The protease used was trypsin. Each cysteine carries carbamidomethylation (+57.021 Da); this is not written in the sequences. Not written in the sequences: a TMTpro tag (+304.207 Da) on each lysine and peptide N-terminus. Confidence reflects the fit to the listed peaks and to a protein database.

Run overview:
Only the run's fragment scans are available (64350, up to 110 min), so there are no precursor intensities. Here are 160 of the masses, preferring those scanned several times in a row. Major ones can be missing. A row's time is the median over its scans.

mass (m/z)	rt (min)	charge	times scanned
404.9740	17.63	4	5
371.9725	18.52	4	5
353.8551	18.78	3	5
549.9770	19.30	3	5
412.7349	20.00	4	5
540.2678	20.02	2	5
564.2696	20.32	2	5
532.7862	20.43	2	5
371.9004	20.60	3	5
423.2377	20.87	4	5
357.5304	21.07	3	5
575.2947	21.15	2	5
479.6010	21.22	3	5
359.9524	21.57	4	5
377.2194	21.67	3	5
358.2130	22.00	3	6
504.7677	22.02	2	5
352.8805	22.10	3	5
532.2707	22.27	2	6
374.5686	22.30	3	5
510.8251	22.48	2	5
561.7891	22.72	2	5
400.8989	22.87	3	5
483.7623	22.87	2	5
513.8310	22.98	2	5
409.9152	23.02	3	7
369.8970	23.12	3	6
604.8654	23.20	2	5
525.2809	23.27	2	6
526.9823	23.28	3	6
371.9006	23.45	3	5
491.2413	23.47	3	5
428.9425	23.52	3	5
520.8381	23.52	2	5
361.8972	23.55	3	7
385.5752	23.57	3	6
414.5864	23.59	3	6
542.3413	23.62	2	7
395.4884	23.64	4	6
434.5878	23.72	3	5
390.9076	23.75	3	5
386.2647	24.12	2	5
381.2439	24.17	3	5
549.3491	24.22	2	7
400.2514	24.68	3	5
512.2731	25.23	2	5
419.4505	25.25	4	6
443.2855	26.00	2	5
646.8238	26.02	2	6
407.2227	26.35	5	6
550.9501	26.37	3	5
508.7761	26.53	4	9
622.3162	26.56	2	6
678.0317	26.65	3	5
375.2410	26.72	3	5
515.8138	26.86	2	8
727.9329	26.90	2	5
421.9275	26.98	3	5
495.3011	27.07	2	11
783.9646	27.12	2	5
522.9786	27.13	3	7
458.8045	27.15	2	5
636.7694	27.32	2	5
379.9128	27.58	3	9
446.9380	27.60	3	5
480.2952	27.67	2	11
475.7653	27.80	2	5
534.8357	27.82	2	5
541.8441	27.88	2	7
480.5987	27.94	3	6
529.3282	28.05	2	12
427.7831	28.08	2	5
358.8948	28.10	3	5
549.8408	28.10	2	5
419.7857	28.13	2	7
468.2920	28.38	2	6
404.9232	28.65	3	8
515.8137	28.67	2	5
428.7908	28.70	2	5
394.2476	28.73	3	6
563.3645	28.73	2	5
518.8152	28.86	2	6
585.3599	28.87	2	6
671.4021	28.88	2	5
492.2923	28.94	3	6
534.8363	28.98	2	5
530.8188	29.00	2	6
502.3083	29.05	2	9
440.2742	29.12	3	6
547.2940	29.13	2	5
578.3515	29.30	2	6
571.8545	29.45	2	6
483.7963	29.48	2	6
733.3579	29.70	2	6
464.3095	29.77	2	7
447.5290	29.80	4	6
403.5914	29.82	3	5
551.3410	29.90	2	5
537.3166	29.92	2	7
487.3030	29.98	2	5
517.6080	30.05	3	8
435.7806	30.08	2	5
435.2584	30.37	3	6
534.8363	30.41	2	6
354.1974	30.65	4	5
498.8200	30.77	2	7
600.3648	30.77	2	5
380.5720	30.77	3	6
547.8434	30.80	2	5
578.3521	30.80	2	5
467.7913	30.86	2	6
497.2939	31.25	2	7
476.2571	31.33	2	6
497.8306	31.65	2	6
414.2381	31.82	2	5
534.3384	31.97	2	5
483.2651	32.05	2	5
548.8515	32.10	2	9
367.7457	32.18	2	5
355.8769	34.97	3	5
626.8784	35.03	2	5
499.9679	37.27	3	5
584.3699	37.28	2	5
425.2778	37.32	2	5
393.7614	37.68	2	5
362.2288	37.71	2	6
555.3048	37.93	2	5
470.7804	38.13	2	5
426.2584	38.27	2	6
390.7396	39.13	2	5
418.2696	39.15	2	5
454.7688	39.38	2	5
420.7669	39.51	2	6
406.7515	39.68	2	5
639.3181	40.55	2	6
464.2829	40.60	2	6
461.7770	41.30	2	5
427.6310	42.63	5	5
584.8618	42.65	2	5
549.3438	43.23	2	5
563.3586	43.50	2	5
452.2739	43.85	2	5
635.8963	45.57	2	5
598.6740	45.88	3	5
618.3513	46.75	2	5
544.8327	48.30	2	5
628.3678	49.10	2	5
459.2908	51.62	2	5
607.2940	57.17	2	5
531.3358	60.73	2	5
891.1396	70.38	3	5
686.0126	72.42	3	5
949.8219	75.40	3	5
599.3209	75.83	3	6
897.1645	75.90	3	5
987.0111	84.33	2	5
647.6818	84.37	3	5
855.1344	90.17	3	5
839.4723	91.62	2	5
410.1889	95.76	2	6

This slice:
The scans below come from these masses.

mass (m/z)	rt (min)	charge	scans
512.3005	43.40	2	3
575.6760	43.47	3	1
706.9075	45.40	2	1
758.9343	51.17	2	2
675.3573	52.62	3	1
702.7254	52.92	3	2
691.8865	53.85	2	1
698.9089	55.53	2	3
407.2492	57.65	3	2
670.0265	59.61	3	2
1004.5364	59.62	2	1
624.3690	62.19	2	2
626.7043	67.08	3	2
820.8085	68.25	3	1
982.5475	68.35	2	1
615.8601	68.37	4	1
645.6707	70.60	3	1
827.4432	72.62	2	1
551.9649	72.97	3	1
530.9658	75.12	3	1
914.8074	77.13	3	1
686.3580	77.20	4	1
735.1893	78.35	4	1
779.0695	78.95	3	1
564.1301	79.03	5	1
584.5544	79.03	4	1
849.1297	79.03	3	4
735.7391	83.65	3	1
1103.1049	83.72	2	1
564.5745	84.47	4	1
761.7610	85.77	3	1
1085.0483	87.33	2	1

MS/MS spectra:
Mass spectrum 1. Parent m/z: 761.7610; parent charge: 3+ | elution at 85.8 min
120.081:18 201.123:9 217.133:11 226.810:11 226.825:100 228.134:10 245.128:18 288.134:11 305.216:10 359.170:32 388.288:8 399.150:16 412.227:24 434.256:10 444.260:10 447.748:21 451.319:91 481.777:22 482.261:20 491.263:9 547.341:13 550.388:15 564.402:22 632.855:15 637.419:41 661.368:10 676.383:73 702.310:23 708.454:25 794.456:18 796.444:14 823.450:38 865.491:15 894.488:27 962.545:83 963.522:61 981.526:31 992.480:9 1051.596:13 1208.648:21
Best candidate: EIEFASLNIPAS(+27.99)DIK, probability 90%
Assigned peaks: 451.319 y1 | 564.402 y2 | 794.456 y4 | 865.491 y5 | 962.545 y6 | 481.777 y6^2 | 434.256 b1 | 547.341 b2 | 676.383 b3 | 823.450 b4 | 894.488 b5 | 981.526 b6 | 1208.648 b8 | 201.123 int(SL) | 228.134 int(LN) | 399.150 int(PAS(+27.99)D) | 120.081 imm(F) | 305.216 intact tag

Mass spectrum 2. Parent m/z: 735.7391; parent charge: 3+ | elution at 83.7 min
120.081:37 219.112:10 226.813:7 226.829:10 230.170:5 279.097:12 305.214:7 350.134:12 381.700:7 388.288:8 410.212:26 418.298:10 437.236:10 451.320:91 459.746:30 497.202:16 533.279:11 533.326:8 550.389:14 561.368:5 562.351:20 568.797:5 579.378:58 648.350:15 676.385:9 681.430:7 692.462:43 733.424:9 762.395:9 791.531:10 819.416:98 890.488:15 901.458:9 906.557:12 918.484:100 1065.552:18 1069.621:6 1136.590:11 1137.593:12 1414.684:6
Best candidate: IDDNGVFAYDVLQK, probability 99%
Assigned peaks: 451.320 y1 | 579.378 y2 | 692.462 y3 | 791.531 y4 | 906.557 y5 | 1069.621 y6 | 418.298 b1 | 533.326 b2 | 648.350 b3 | 762.395 b4 | 819.416 b5 | 918.484 b6 | 1065.552 b7 | 1136.590 b8 | 1414.684 b10 | 561.368 y2-H2O | 562.351 y2-NH3 | 901.458 b6-NH3 | 890.488 a6 | 219.112 int(FA) | 279.097 int(YD) | 350.134 int(AYD) | 497.202 int(FAYD) | 120.081 imm(F) | 305.214 intact tag | 1137.593 b8 M+1

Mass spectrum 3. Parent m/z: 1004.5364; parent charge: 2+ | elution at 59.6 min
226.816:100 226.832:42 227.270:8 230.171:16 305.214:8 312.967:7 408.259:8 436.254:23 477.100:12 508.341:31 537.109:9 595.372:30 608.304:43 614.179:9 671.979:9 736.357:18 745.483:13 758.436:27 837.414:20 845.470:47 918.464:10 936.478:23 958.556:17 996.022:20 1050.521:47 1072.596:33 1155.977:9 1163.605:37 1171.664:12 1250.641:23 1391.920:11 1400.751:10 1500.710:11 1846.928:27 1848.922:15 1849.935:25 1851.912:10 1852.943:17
Best candidate: MGDQTVNISYSGK, probability 99%
Assigned peaks: 508.341 y2 | 595.372 y3 | 758.436 y4 | 845.470 y5 | 958.556 y6 | 1072.596 y7 | 1171.664 y8 | 436.254 b1 | 608.304 b3 | 736.357 b4 | 837.414 b5 | 936.478 b6 | 1050.521 b7 | 1163.605 b8 | 1250.641 b9 | 918.464 b6-H2O | 408.259 a1 | 996.022 parent-NH3^2 | 305.214 intact tag

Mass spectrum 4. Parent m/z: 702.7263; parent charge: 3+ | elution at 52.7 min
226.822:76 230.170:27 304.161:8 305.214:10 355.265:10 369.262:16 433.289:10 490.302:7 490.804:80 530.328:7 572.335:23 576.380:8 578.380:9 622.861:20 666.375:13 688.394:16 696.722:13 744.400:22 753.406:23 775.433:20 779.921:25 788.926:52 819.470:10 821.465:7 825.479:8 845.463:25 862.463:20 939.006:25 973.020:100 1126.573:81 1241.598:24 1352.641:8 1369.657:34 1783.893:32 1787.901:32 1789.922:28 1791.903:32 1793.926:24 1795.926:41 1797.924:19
Best candidate: KQDYTSSSALLER, probability 99%
Assigned peaks: 304.161 y2 | 530.328 y4 | 688.394 y6 | 775.433 y7 | 862.463 y8 | 1126.573 y10 | 1241.598 y11 | 1369.657 y12 | 369.262 b1^2 | 433.289 b2^2 | 490.804 b3^2 | 572.335 b4^2 | 622.861 b5^2 | 666.375 b6^2 | 753.406 b8^2 | 788.926 b9^2 | 845.463 b10^2 | 1352.641 y12-NH3 | 744.400 b8-H2O^2 | 779.921 b9-H2O^2 | 696.722 parent-H2O^3 | 305.214 intact tag

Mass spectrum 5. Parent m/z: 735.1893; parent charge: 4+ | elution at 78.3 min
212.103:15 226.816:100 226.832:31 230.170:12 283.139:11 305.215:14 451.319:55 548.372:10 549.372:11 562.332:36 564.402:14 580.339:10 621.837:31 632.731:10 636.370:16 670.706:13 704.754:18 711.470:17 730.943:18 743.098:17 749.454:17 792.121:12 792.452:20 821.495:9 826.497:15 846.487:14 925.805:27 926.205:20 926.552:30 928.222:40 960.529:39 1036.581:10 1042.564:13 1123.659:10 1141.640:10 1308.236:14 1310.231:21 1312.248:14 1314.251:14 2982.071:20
Best candidate: KAEADIQKVTDDFIK, probability 99%
Assigned peaks: 451.319 y1 | 564.402 y2 | 711.470 y3 | 826.497 y4 | 1042.564 y6 | 1141.640 y7 | 1123.659 b5 | 562.332 b5^2 | 632.731 b9^3 | 704.754 b11^3 | 743.098 b12^3 | 792.121 b13^3 | 305.215 intact tag | 792.452 b13^3 M+1

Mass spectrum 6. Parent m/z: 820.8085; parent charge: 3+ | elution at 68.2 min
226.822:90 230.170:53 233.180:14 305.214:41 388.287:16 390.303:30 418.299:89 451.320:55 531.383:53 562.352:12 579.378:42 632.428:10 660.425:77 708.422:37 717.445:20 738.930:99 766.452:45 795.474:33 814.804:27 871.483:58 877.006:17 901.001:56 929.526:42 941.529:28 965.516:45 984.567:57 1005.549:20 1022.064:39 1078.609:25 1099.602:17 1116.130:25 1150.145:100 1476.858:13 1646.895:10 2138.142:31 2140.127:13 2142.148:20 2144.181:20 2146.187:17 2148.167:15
Best candidate: LLEGPDKDIYEQK, probability 99%
Assigned peaks: 451.320 y1 | 579.378 y2 | 708.422 y3 | 871.483 y4 | 984.567 y5 | 1099.602 y6 | 766.452 y7^2 | 901.001 y10^2 | 965.516 y11^2 | 1022.064 y12^2 | 418.299 b1 | 531.383 b2 | 660.425 b3 | 717.445 b4 | 929.526 b6 | 1476.858 b8 | 738.930 b8^2 | 795.474 b9^2 | 877.006 b10^2 | 941.529 b11^2 | 1005.549 b12^2 | 562.352 y2-NH3 | 390.303 a1 | 632.428 a3 | 814.804 parent-H2O^3 | 305.214 intact tag

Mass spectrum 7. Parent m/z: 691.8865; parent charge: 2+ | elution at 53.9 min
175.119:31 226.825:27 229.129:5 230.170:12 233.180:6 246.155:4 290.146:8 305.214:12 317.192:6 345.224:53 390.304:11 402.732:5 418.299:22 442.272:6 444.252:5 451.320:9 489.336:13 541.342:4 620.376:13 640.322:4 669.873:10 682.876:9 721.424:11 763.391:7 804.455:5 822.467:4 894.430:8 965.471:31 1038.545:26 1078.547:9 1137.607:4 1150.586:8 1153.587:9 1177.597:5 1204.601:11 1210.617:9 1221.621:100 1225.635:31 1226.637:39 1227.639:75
Best candidate: IAMTTTDVAR, probability 99%
Assigned peaks: 175.119 y1 | 246.155 y2 | 345.224 y3 | 763.391 y7 | 894.430 y8 | 965.471 y9 | 418.299 b1 | 489.336 b2 | 620.376 b3 | 721.424 b4 | 822.467 b5 | 1038.545 b7 | 1137.607 b8 | 229.129 y2-NH3 | 804.455 b5-H2O | 390.304 a1 | 682.876 parent-H2O^2 | 305.214 intact tag

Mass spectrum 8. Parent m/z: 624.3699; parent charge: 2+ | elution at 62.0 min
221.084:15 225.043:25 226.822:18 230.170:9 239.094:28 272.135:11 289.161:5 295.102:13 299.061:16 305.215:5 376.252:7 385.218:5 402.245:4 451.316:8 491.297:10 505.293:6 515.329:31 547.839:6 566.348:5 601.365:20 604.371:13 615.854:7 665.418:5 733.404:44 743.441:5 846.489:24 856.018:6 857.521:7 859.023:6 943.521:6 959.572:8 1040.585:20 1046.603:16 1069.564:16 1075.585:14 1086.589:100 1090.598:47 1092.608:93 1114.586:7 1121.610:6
Best candidate: AT(+27.99)VELLNR, probability 90%
Assigned peaks: 289.161 y2 | 402.245 y3 | 515.329 y4 | 743.441 y6 | 376.252 b1 | 505.293 b2 | 733.404 b4 | 846.489 b5 | 959.572 b6 | 272.135 y2-NH3 | 385.218 y3-NH3 | 615.854 parent-NH3^2 | 305.215 intact tag

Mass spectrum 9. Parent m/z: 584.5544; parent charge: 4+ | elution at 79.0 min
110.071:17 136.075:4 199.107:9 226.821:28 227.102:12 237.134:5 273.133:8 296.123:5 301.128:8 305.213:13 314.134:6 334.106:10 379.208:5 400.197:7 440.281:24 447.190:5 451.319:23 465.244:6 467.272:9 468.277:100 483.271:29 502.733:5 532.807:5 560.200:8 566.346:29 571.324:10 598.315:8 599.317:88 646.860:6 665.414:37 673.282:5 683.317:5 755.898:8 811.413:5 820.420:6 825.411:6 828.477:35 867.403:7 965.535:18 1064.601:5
Best candidate: YMPESMDIVHYVDK, probability 99%
Assigned peaks: 451.319 y1 | 566.346 y2 | 665.414 y3 | 828.477 y4 | 965.535 y5 | 483.271 y5^2 | 1064.601 y6 | 532.807 y6^2 | 646.860 y8^2 | 755.898 y10^2 | 820.420 y11^2 | 468.277 b1 | 599.317 b2 | 825.411 b4 | 811.413 y11-H2O^2 | 440.281 a1 | 571.324 a2 | 199.107 int(PE-CO) | 227.102 int(PE) | 237.134 int(VH) | 273.133 int(HY-CO) | 296.123 int(PES-H2O) | 301.128 int(HY) | 314.134 int(PES) | 334.106 int(SMD) | 400.197 int(VHY) | 447.190 int(SMDI) | 465.244 int(DIVH) | 560.200 int(PESMD) | 673.282 int(PESMDI) | 110.071 imm(H) | 136.075 imm(Y) | 305.213 intact tag

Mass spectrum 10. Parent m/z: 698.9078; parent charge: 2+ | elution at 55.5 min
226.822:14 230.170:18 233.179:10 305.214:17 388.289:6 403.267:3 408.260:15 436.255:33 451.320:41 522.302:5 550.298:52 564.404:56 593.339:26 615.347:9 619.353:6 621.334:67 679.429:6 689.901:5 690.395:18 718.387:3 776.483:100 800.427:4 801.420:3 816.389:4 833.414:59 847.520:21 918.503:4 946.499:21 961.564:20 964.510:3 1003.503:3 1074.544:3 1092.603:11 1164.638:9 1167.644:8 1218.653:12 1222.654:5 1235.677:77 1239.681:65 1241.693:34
Best candidate: MNAPDIK, probability 99%
Assigned peaks: 451.320 y1 | 564.404 y2 | 679.429 y3 | 776.483 y4 | 847.520 y5 | 961.564 y6 | 436.255 b1 | 550.298 b2 | 621.334 b3 | 718.387 b4 | 833.414 b5 | 946.499 b6 | 816.389 b5-NH3 | 408.260 a1 | 522.302 a2 | 593.339 a3 | 918.503 a6 | 689.901 parent-H2O^2 | 690.395 parent-NH3^2 | 305.214 intact tag

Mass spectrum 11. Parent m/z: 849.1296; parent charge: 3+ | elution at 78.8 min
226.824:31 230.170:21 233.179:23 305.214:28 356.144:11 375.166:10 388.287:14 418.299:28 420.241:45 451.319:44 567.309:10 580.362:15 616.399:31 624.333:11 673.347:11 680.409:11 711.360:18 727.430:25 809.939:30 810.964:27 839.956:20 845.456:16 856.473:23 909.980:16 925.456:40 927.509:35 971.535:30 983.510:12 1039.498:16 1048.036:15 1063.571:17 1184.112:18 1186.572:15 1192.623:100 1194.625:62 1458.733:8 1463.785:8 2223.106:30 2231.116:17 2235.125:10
Best candidate: DFGSVDNFKAEFEK, probability 99%
Assigned peaks: 451.319 y1 | 580.362 y2 | 727.430 y3 | 856.473 y4 | 927.509 y5 | 680.409 y6^2 | 810.964 y8^2 | 1063.571 y13^2 | 420.241 b1 | 567.309 b2 | 624.333 b3 | 711.360 b4 | 925.456 b6 | 1039.498 b7 | 1186.572 b8 | 809.939 b9^2 | 845.456 b10^2 | 909.980 b11^2 | 983.510 b12^2 | 1048.036 b13^2 | 305.214 intact tag

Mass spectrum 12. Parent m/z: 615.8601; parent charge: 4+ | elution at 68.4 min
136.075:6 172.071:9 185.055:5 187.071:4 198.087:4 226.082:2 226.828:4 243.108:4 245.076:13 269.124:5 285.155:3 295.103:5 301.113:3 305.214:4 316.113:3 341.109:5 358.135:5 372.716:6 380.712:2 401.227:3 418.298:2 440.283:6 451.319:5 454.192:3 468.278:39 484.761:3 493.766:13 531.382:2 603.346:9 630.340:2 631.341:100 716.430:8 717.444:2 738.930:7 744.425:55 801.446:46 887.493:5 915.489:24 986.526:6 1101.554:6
The same neutral mass as scan 6, at another charge and at about the same time. Shared peaks include scan 6's b1, b2, b4, b8^2 and y1.
Best candidate: LLEGPDKDIYEQK, probability 90%
Assigned peaks: 451.319 y1 | 418.298 b1 | 531.382 b2 | 717.444 b4 | 738.930 b8^2 | 136.075 imm(Y) | 305.214 intact tag

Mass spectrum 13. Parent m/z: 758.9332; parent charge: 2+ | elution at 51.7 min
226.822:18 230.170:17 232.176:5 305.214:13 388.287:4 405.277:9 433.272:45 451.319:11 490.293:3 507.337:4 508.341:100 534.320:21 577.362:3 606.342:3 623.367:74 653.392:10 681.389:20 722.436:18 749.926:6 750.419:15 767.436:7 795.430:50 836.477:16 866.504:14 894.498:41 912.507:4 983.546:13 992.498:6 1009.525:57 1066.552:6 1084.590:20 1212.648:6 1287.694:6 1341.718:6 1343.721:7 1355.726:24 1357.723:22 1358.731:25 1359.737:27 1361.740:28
Best candidate: QTFNVN(+0.98)GK, probability 99%
Assigned peaks: 451.319 y1 | 508.341 y2 | 623.367 y3 | 722.436 y4 | 836.477 y5 | 983.546 y6 | 1084.590 y7 | 433.272 b1 | 534.320 b2 | 681.389 b3 | 795.430 b4 | 894.498 b5 | 1009.525 b6 | 1066.552 b7 | 606.342 y3-NH3 | 992.498 b6-NH3 | 405.277 a1 | 653.392 a3 | 767.436 a4 | 866.504 a5 | 749.926 parent-H2O^2 | 750.419 parent-NH3^2 | 305.214 intact tag

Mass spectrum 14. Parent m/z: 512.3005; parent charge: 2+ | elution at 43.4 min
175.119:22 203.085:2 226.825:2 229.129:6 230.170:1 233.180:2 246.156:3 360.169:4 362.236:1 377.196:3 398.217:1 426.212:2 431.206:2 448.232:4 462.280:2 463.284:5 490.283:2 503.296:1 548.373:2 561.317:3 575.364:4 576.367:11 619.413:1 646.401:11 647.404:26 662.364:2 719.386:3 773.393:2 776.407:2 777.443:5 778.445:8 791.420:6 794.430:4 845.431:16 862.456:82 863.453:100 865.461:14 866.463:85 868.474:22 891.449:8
Best candidate: GTLAMAR, probability 50%; or GTIAMAR, probability 50%
Mass alone cannot separate the I and L versions.
Assigned peaks (best match): 175.119 y1 | 246.156 y2 | 377.196 y3 | 448.232 y4 | 561.317 y5 | 662.364 y6 | 362.236 b1 | 463.284 b2 | 576.367 b3 | 647.404 b4 | 778.445 b5 | 229.129 y2-NH3 | 360.169 y3-NH3 | 431.206 y4-NH3 | 548.373 a3 | 619.413 a4 | 503.296 parent-H2O^2

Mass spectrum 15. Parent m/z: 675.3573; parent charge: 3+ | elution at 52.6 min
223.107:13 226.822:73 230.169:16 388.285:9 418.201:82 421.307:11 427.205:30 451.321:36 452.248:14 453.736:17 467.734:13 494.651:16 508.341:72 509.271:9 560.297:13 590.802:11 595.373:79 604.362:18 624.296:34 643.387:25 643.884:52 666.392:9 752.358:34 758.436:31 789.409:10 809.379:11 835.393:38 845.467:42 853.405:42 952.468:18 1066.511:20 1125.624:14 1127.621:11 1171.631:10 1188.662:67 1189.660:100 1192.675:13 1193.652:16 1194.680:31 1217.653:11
Relative to scan 3, this peptide measures about 15.99 Da heavier. Recurring here: that scan's y2, y3, y4 and y5. Moved by the same mass: scan 3's b1 to 452.248, b3 to 624.296, b4 to 752.358, b5 to 853.405, b6 to 952.468.
Best candidate: M(+15.99)GDQTVNISYSGK, probability 99%
Assigned peaks: 451.321 y1 | 508.341 y2 | 595.373 y3 | 758.436 y4 | 845.467 y5 | 452.248 b1 | 509.271 b2 | 624.296 b3 | 752.358 b4 | 853.405 b5 | 952.468 b6 | 1066.511 b7 | 560.297 b3-CH4SO | 789.409 b5-CH4SO | 835.393 b5-H2O

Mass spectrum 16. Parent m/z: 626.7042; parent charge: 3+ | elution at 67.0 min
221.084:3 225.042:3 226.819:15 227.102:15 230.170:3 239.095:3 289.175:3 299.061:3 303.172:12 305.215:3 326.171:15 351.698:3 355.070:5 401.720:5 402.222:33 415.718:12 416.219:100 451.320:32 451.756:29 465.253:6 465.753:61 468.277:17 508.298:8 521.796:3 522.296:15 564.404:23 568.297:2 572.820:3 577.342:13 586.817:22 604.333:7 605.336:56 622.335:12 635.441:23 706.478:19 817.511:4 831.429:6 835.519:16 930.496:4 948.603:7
Best candidate: YHPEVIEAALK, probability 99%
Assigned peaks: 451.320 y1 | 564.404 y2 | 635.441 y3 | 706.478 y4 | 835.519 y5 | 948.603 y6 | 468.277 b1 | 605.336 b2 | 303.172 b2^2 | 351.698 b3^2 | 831.429 b4 | 416.219 b4^2 | 930.496 b5 | 465.753 b5^2 | 522.296 b6^2 | 586.817 b7^2 | 622.335 b8^2 | 817.511 y5-H2O | 577.342 a2 | 227.102 int(PE) | 326.171 int(PEV) | 568.297 int(PEVIE) | 305.215 intact tag

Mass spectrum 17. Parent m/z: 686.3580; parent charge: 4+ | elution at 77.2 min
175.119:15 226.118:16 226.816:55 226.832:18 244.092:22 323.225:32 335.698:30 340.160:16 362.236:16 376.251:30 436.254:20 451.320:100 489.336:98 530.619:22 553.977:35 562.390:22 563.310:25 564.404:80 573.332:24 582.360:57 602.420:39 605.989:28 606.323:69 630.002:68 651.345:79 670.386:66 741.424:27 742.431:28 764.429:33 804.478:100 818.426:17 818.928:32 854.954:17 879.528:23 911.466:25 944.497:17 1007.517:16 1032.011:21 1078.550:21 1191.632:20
Best candidate: MSQIQDALPQNMDSPTVMK, probability 99%
Assigned peaks: 451.320 y1 | 582.360 y2 | 879.528 y5 | 436.254 b1 | 651.345 b3 | 764.429 b4 | 1007.517 b6 | 1078.550 b7 | 1191.632 b8 | 340.160 int(PQN)

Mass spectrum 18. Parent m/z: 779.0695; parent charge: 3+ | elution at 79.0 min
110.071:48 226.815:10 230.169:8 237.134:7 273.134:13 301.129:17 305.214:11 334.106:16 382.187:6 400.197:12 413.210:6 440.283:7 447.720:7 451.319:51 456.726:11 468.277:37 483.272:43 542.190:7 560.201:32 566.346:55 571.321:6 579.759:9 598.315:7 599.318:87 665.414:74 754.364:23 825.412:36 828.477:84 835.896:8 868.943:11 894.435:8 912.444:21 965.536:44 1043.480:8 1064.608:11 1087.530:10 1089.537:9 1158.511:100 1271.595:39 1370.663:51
The same neutral mass as scan 9, at another charge and at about the same time. Recurring here: scan 9's b4, y1, y2, y3, y4, y5, y5^2 and y6.
Best candidate: YMPESMDIVHYVDK, probability 99%
Assigned peaks: 451.319 y1 | 566.346 y2 | 665.414 y3 | 828.477 y4 | 965.536 y5 | 483.272 y5^2 | 1064.608 y6 | 868.943 y12^2 | 468.277 b1 | 599.318 b2 | 825.412 b4 | 912.444 b5 | 1043.480 b6 | 1158.511 b7 | 1271.595 b8 | 1370.663 b9 | 754.364 b10^2 | 835.896 b11^2 | 894.435 b5-H2O | 440.283 a1 | 571.321 a2 | 237.134 int(VH) | 273.134 int(HY-CO) | 301.129 int(HY) | 334.106 int(SMD) | 400.197 int(VHY) | 560.201 int(PESMD) | 110.071 imm(H) | 305.214 intact tag

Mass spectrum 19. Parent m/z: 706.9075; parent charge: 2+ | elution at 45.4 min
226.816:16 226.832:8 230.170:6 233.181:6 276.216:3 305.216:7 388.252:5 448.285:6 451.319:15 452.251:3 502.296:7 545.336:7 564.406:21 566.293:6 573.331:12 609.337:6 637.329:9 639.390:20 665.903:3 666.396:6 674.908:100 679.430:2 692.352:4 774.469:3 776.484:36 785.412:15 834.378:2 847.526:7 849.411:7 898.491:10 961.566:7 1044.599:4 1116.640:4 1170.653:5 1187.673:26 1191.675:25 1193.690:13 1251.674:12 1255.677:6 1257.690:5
Relative to scan 10, this peptide measures about 16.00 Da heavier. Recurring here: that scan's y1, y2, y3, y4, y5 and y6. Shifted by that mass: scan 10's b1 to 452.251, b2 to 566.293, b3 to 637.329, b5 to 849.411.
Best candidate: M(+15.99)NAPDIK, probability 99%
Assigned peaks: 451.319 y1 | 564.406 y2 | 679.430 y3 | 776.484 y4 | 847.526 y5 | 961.566 y6 | 452.251 b1 | 566.293 b2 | 637.329 b3 | 849.411 b5 | 502.296 b2-CH4SO | 573.331 b3-CH4SO | 785.412 b5-CH4SO | 898.491 b6-CH4SO | 609.337 a3 | 674.908 parent-CH4SO^2 | 305.216 intact tag

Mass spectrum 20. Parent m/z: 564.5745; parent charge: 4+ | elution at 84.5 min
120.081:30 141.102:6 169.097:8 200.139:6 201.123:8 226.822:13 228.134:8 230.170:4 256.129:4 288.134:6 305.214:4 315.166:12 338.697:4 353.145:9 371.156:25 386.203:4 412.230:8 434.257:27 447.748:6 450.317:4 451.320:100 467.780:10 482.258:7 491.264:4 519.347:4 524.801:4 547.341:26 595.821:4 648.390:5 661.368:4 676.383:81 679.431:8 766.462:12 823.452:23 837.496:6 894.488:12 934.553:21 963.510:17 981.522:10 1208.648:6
Against scan 1, this peptide measures about 27.99 Da lighter. Recurring here: that scan's b1, b2, b3, b4, b5, b6, b8 and y1. Moved by the same mass, divided by the ion's charge: that scan's y4 to 766.462, y5 to 837.496, y6 to 934.553, y6^2 to 467.780.
Best candidate: EIEFASLNIPASDIK, probability 99%
Assigned peaks: 451.320 y1 | 679.431 y3 | 766.462 y4 | 837.496 y5 | 934.553 y6 | 467.780 y6^2 | 434.257 b1 | 547.341 b2 | 676.383 b3 | 823.452 b4 | 894.488 b5 | 981.522 b6 | 1208.648 b8 | 963.510 b6-H2O | 519.347 a2 | 648.390 a3 | 141.102 int(PA-CO) | 169.097 int(PA) | 200.139 int(LN-CO) | 201.123 int(SL) | 228.134 int(LN) | 256.129 int(PAS) | 315.166 int(SLN) | 371.156 int(PASD) | 386.203 int(ASLN) | 120.081 imm(F) | 305.214 intact tag

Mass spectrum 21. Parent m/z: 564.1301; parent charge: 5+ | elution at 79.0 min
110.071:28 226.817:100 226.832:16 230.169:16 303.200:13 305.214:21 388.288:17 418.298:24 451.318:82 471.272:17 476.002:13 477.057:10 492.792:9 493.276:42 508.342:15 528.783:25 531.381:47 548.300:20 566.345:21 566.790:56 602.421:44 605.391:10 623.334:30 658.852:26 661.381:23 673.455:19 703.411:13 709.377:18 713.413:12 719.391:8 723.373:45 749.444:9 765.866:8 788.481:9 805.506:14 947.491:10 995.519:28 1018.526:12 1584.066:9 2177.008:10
Best candidate: QDLVYEKEDLLISGPGK, probability 90%
Assigned peaks: 451.318 y1 | 508.342 y2 | 605.391 y3 | 303.200 y3^2 | 749.444 y5 | 548.300 b2 | 661.381 b3 | 305.214 intact tag

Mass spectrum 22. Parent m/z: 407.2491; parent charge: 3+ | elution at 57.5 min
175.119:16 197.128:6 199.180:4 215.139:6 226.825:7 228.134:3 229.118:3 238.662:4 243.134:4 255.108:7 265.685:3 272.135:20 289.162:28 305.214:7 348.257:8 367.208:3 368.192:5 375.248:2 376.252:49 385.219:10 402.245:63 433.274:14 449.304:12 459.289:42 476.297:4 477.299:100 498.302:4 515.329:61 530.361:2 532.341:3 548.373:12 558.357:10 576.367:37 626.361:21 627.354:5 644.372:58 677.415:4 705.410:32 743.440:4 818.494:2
Compared with scan 8, this peptide measures about 28.00 Da lighter. The peaks in common include scan 8's b1, y2, y3, y4 and y6. Moved by the same mass: that scan's b2 to 477.299, b4 to 705.410, b5 to 818.494.
Best candidate: ATVELLNR, probability 99%
Assigned peaks: 175.119 y1 | 289.162 y2 | 402.245 y3 | 515.329 y4 | 644.372 y5 | 743.440 y6 | 376.252 b1 | 477.299 b2 | 576.367 b3 | 705.410 b4 | 818.494 b5 | 272.135 y2-NH3 | 385.219 y3-NH3 | 498.302 y4-NH3 | 626.361 y5-H2O | 459.289 b2-H2O | 558.357 b3-H2O | 348.257 a1 | 449.304 a2 | 548.373 a3 | 677.415 a4 | 215.139 int(EL-CO) | 228.134 int(LN) | 229.118 int(VE) | 243.134 int(EL) | 305.214 intact tag

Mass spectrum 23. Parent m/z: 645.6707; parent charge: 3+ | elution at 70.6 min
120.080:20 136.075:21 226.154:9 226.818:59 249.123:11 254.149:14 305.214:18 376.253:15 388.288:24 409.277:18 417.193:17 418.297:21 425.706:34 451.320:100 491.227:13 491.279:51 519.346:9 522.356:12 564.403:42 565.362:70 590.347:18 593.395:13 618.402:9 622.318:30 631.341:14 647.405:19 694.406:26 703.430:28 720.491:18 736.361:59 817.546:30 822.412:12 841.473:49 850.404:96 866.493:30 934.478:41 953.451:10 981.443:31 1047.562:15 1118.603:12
Best candidate: ADMNNMIFENK, probability 99%
Assigned peaks: 451.320 y1 | 565.362 y2 | 694.406 y3 | 841.473 y4 | 376.253 b1 | 491.279 b2 | 622.318 b3 | 736.361 b4 | 850.404 b5 | 981.443 b6 | 822.412 a5 | 953.451 a6 | 120.080 imm(F) | 305.214 intact tag

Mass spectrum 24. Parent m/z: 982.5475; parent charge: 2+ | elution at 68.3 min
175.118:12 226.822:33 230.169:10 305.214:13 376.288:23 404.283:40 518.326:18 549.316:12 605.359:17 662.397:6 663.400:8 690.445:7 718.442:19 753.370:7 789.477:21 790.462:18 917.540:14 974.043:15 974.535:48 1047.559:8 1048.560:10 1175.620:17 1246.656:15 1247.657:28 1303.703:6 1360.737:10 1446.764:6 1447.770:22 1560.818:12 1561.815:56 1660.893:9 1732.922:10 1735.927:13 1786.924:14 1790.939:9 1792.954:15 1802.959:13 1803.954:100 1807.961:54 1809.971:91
Best candidate: VNSLAQQEQLGFVAR, probability 99%
Assigned peaks: 175.118 y1 | 549.316 y5 | 662.397 y6 | 790.462 y7 | 1047.559 y9 | 1175.620 y10 | 1246.656 y11 | 1446.764 y13 | 1560.818 y14 | 404.283 b1 | 518.326 b2 | 605.359 b3 | 718.442 b4 | 789.477 b5 | 917.540 b6 | 376.288 a1 | 690.445 a4 | 974.043 parent-NH3^2 | 305.214 intact tag | 1048.560 y9 M+1

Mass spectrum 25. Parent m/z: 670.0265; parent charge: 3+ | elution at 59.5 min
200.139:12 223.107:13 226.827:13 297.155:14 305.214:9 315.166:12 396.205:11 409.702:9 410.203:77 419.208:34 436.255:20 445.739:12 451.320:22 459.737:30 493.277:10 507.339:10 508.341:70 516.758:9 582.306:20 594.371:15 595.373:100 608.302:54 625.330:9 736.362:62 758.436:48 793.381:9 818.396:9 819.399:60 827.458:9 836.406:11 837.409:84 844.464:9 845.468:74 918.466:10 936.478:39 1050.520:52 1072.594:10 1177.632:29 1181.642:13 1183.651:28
The same neutral mass as scan 3, in a different charge state and at about the same time. Shared peaks include scan 3's b5, b6, b7, y2, y3, y4, y5 and y7.
Best candidate: MGDQTVNISYSGK, probability 99%
Assigned peaks: 451.320 y1 | 508.341 y2 | 595.373 y3 | 758.436 y4 | 845.468 y5 | 1072.594 y7 | 436.255 b1 | 493.277 b2 | 608.302 b3 | 736.362 b4 | 837.409 b5 | 936.478 b6 | 1050.520 b7 | 827.458 y5-H2O | 819.399 b5-H2O | 918.466 b6-H2O | 297.155 int(TVN-H2O) | 315.166 int(TVN) | 305.214 intact tag

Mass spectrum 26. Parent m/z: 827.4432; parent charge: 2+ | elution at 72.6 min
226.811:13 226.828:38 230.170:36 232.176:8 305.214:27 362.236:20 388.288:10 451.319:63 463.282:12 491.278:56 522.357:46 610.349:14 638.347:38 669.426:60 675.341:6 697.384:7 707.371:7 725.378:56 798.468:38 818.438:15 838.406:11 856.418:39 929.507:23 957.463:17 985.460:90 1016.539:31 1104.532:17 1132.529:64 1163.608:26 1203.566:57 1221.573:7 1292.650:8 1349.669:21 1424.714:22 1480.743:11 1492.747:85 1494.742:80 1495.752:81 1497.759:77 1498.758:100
Best candidate: GEFSMEFAK, probability 99%
Assigned peaks: 451.319 y1 | 522.357 y2 | 669.426 y3 | 798.468 y4 | 929.507 y5 | 1016.539 y6 | 1163.608 y7 | 1292.650 y8 | 362.236 b1 | 491.278 b2 | 638.347 b3 | 725.378 b4 | 856.418 b5 | 985.460 b6 | 1132.529 b7 | 1203.566 b8 | 707.371 b4-H2O | 838.406 b5-H2O | 463.282 a2 | 610.349 a3 | 697.384 a4 | 957.463 a6 | 1104.532 a7 | 818.438 parent-H2O^2 | 305.214 intact tag

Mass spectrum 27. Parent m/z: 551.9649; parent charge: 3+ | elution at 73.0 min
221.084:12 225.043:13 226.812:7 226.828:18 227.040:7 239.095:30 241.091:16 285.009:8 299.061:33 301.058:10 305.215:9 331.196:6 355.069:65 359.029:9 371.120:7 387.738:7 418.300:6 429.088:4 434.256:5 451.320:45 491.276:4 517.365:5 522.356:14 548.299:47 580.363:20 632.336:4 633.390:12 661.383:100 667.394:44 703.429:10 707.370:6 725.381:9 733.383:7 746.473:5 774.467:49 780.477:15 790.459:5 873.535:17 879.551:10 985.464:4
Same neutral mass as scan 26, in a different charge state and at about the same time. Recurring here: that scan's b2, b4, b6, y1 and y2.
Best candidate: GEFSMEFAK, probability 90%
Assigned peaks: 451.320 y1 | 522.356 y2 | 491.276 b2 | 725.381 b4 | 985.464 b6 | 707.370 b4-H2O | 305.215 intact tag
Likely interfering peptide: ENLIVLSEK (3+, m/z 551.67): 548.299 b2 | 580.363 y2 | 661.383 b3 | 667.394 y3 | 774.467 b4 | 780.477 y4 | 873.535 b5 | 879.551 y5

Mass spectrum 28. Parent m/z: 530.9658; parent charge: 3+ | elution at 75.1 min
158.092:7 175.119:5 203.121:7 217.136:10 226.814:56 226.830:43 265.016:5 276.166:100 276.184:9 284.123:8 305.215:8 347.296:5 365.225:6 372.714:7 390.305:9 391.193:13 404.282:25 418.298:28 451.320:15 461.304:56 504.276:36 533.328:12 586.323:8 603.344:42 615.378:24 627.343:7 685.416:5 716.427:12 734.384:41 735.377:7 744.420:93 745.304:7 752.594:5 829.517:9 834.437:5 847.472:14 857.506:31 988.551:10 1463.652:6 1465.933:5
Best candidate: VGPGELMVIDTR, probability 99%
Assigned peaks: 175.119 y1 | 276.166 y2 | 391.193 y3 | 504.276 y4 | 603.344 y5 | 734.384 y6 | 847.472 y7 | 404.282 b1 | 461.304 b2 | 615.378 b4 | 744.420 b5 | 857.506 b6 | 988.551 b7 | 158.092 y1-NH3 | 586.323 y5-NH3 | 716.427 a5 | 284.123 int(PGE) | 305.215 intact tag

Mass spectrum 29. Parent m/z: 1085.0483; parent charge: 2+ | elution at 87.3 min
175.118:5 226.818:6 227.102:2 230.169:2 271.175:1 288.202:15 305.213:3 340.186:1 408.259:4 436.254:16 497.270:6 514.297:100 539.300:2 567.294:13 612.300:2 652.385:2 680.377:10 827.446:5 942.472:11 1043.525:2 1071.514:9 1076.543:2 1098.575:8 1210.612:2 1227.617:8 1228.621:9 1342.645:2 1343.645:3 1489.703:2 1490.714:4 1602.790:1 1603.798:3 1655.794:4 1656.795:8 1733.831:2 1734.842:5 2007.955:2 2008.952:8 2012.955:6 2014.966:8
Best candidate: MMLFDEPTSALDPELR, probability 99%
Assigned peaks: 175.118 y1 | 288.202 y2 | 514.297 y4 | 1098.575 y10 | 1227.617 y11 | 1342.645 y12 | 1489.703 y13 | 1602.790 y14 | 1733.831 y15 | 436.254 b1 | 567.294 b2 | 680.377 b3 | 827.446 b4 | 942.472 b5 | 1071.514 b6 | 1655.794 b12 | 271.175 y2-NH3 | 497.270 y4-NH3 | 612.300 y5-NH3 | 1734.842 b13-H2O | 408.259 a1 | 539.300 a2 | 652.385 a3 | 1043.525 a6 | 227.102 int(EP) | 340.186 int(PEL) | 305.213 intact tag | 1228.621 y11 M+1 | 1343.645 y12 M+1

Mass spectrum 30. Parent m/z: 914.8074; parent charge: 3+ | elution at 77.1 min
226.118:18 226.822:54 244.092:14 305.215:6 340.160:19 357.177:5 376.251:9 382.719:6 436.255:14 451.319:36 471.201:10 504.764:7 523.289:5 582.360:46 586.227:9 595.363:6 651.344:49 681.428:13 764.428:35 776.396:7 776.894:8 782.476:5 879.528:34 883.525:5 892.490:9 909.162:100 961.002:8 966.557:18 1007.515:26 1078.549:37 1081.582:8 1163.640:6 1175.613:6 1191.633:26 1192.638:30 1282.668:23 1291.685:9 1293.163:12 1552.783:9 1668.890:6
The same neutral mass as scan 17, in a different charge state and at about the same time. Shared peaks include scan 17's b3, b4, b6, b7, b8, y1, y2 and y5.
Best candidate: MSQIQDALPQNMDSPTVMK, probability 99%
Assigned peaks: 451.319 y1 | 582.360 y2 | 681.428 y3 | 782.476 y4 | 879.528 y5 | 966.557 y6 | 1081.582 y7 | 776.396 y11^2 | 436.255 b1 | 523.289 b2 | 651.344 b3 | 764.428 b4 | 892.490 b5 | 1007.515 b6 | 1078.549 b7 | 1191.633 b8 | 1163.640 a8 | 226.118 int(PQ) | 244.092 int(QD) | 340.160 int(PQN) | 357.177 int(IQD) | 471.201 int(PQNM) | 586.227 int(PQNMD) | 305.215 intact tag | 776.894 y11^2 M+1 | 1192.638 b8 M+1

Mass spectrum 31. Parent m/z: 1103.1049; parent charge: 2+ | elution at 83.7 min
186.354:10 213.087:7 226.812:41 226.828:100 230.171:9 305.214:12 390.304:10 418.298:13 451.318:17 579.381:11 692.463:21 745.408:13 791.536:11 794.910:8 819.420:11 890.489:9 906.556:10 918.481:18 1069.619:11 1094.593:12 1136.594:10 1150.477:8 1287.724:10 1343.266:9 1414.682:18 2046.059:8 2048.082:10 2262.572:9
Same neutral mass as scan 2, at another charge and at about the same time. The peaks in common include that scan's b8, b10, y1, y2, y3, y4, y5 and y6.
Best candidate: IDDNGVFAYDVLQK, probability 99%
Assigned peaks: 451.318 y1 | 579.381 y2 | 692.463 y3 | 791.536 y4 | 906.556 y5 | 1069.619 y6 | 1287.724 y8 | 418.298 b1 | 819.420 b5 | 918.481 b6 | 1136.594 b8 | 1414.682 b10 | 390.304 a1 | 890.489 a6 | 1094.593 parent-NH3^2 | 305.214 intact tag

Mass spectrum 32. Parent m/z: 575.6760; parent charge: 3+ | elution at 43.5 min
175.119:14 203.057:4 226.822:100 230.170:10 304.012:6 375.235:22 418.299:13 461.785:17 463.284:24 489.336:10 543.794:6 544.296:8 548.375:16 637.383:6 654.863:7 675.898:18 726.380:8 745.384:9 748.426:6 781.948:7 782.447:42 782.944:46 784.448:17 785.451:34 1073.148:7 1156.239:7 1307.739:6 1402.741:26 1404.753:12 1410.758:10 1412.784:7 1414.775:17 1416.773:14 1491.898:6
Best candidate: LAAQDKDVTR, probability 98%
Assigned peaks: 175.119 y1 | 375.235 y3 | 461.785 y5^2 | 418.299 b1 | 489.336 b2 | 675.898 b7^2 | 785.451 b5-H2O

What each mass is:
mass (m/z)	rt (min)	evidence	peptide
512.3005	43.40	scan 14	GTLAMAR (I or L uncertain)
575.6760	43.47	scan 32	LAAQDKDVTR
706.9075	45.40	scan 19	M(+15.99)NAPDIK
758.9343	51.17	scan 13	QTFNVN(+0.98)GK
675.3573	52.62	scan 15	M(+15.99)GDQTVNISYSGK
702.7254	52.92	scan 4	KQDYTSSSALLER
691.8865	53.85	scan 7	IAMTTTDVAR
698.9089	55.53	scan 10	MNAPDIK
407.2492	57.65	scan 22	ATVELLNR
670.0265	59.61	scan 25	MGDQTVNISYSGK
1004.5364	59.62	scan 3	MGDQTVNISYSGK
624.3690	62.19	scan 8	AT(+27.99)VELLNR
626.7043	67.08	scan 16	YHPEVIEAALK
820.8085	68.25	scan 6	LLEGPDKDIYEQK
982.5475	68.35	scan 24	VNSLAQQEQLGFVAR
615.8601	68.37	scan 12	LLEGPDKDIYEQK
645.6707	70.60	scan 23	ADMNNMIFENK
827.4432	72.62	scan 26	GEFSMEFAK
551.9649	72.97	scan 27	GEFSMEFAK
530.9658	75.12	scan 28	VGPGELMVIDTR
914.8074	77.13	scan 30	MSQIQDALPQNMDSPTVMK
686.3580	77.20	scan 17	MSQIQDALPQNMDSPTVMK
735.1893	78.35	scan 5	KAEADIQKVTDDFIK
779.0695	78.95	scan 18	YMPESMDIVHYVDK
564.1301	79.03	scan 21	QDLVYEKEDLLISGPGK
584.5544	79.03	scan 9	YMPESMDIVHYVDK
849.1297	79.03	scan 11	DFGSVDNFKAEFEK
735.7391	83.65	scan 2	IDDNGVFAYDVLQK
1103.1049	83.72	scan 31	IDDNGVFAYDVLQK
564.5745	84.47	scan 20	EIEFASLNIPASDIK
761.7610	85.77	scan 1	EIEFASLNIPAS(+27.99)DIK
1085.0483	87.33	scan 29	MMLFDEPTSALDPELR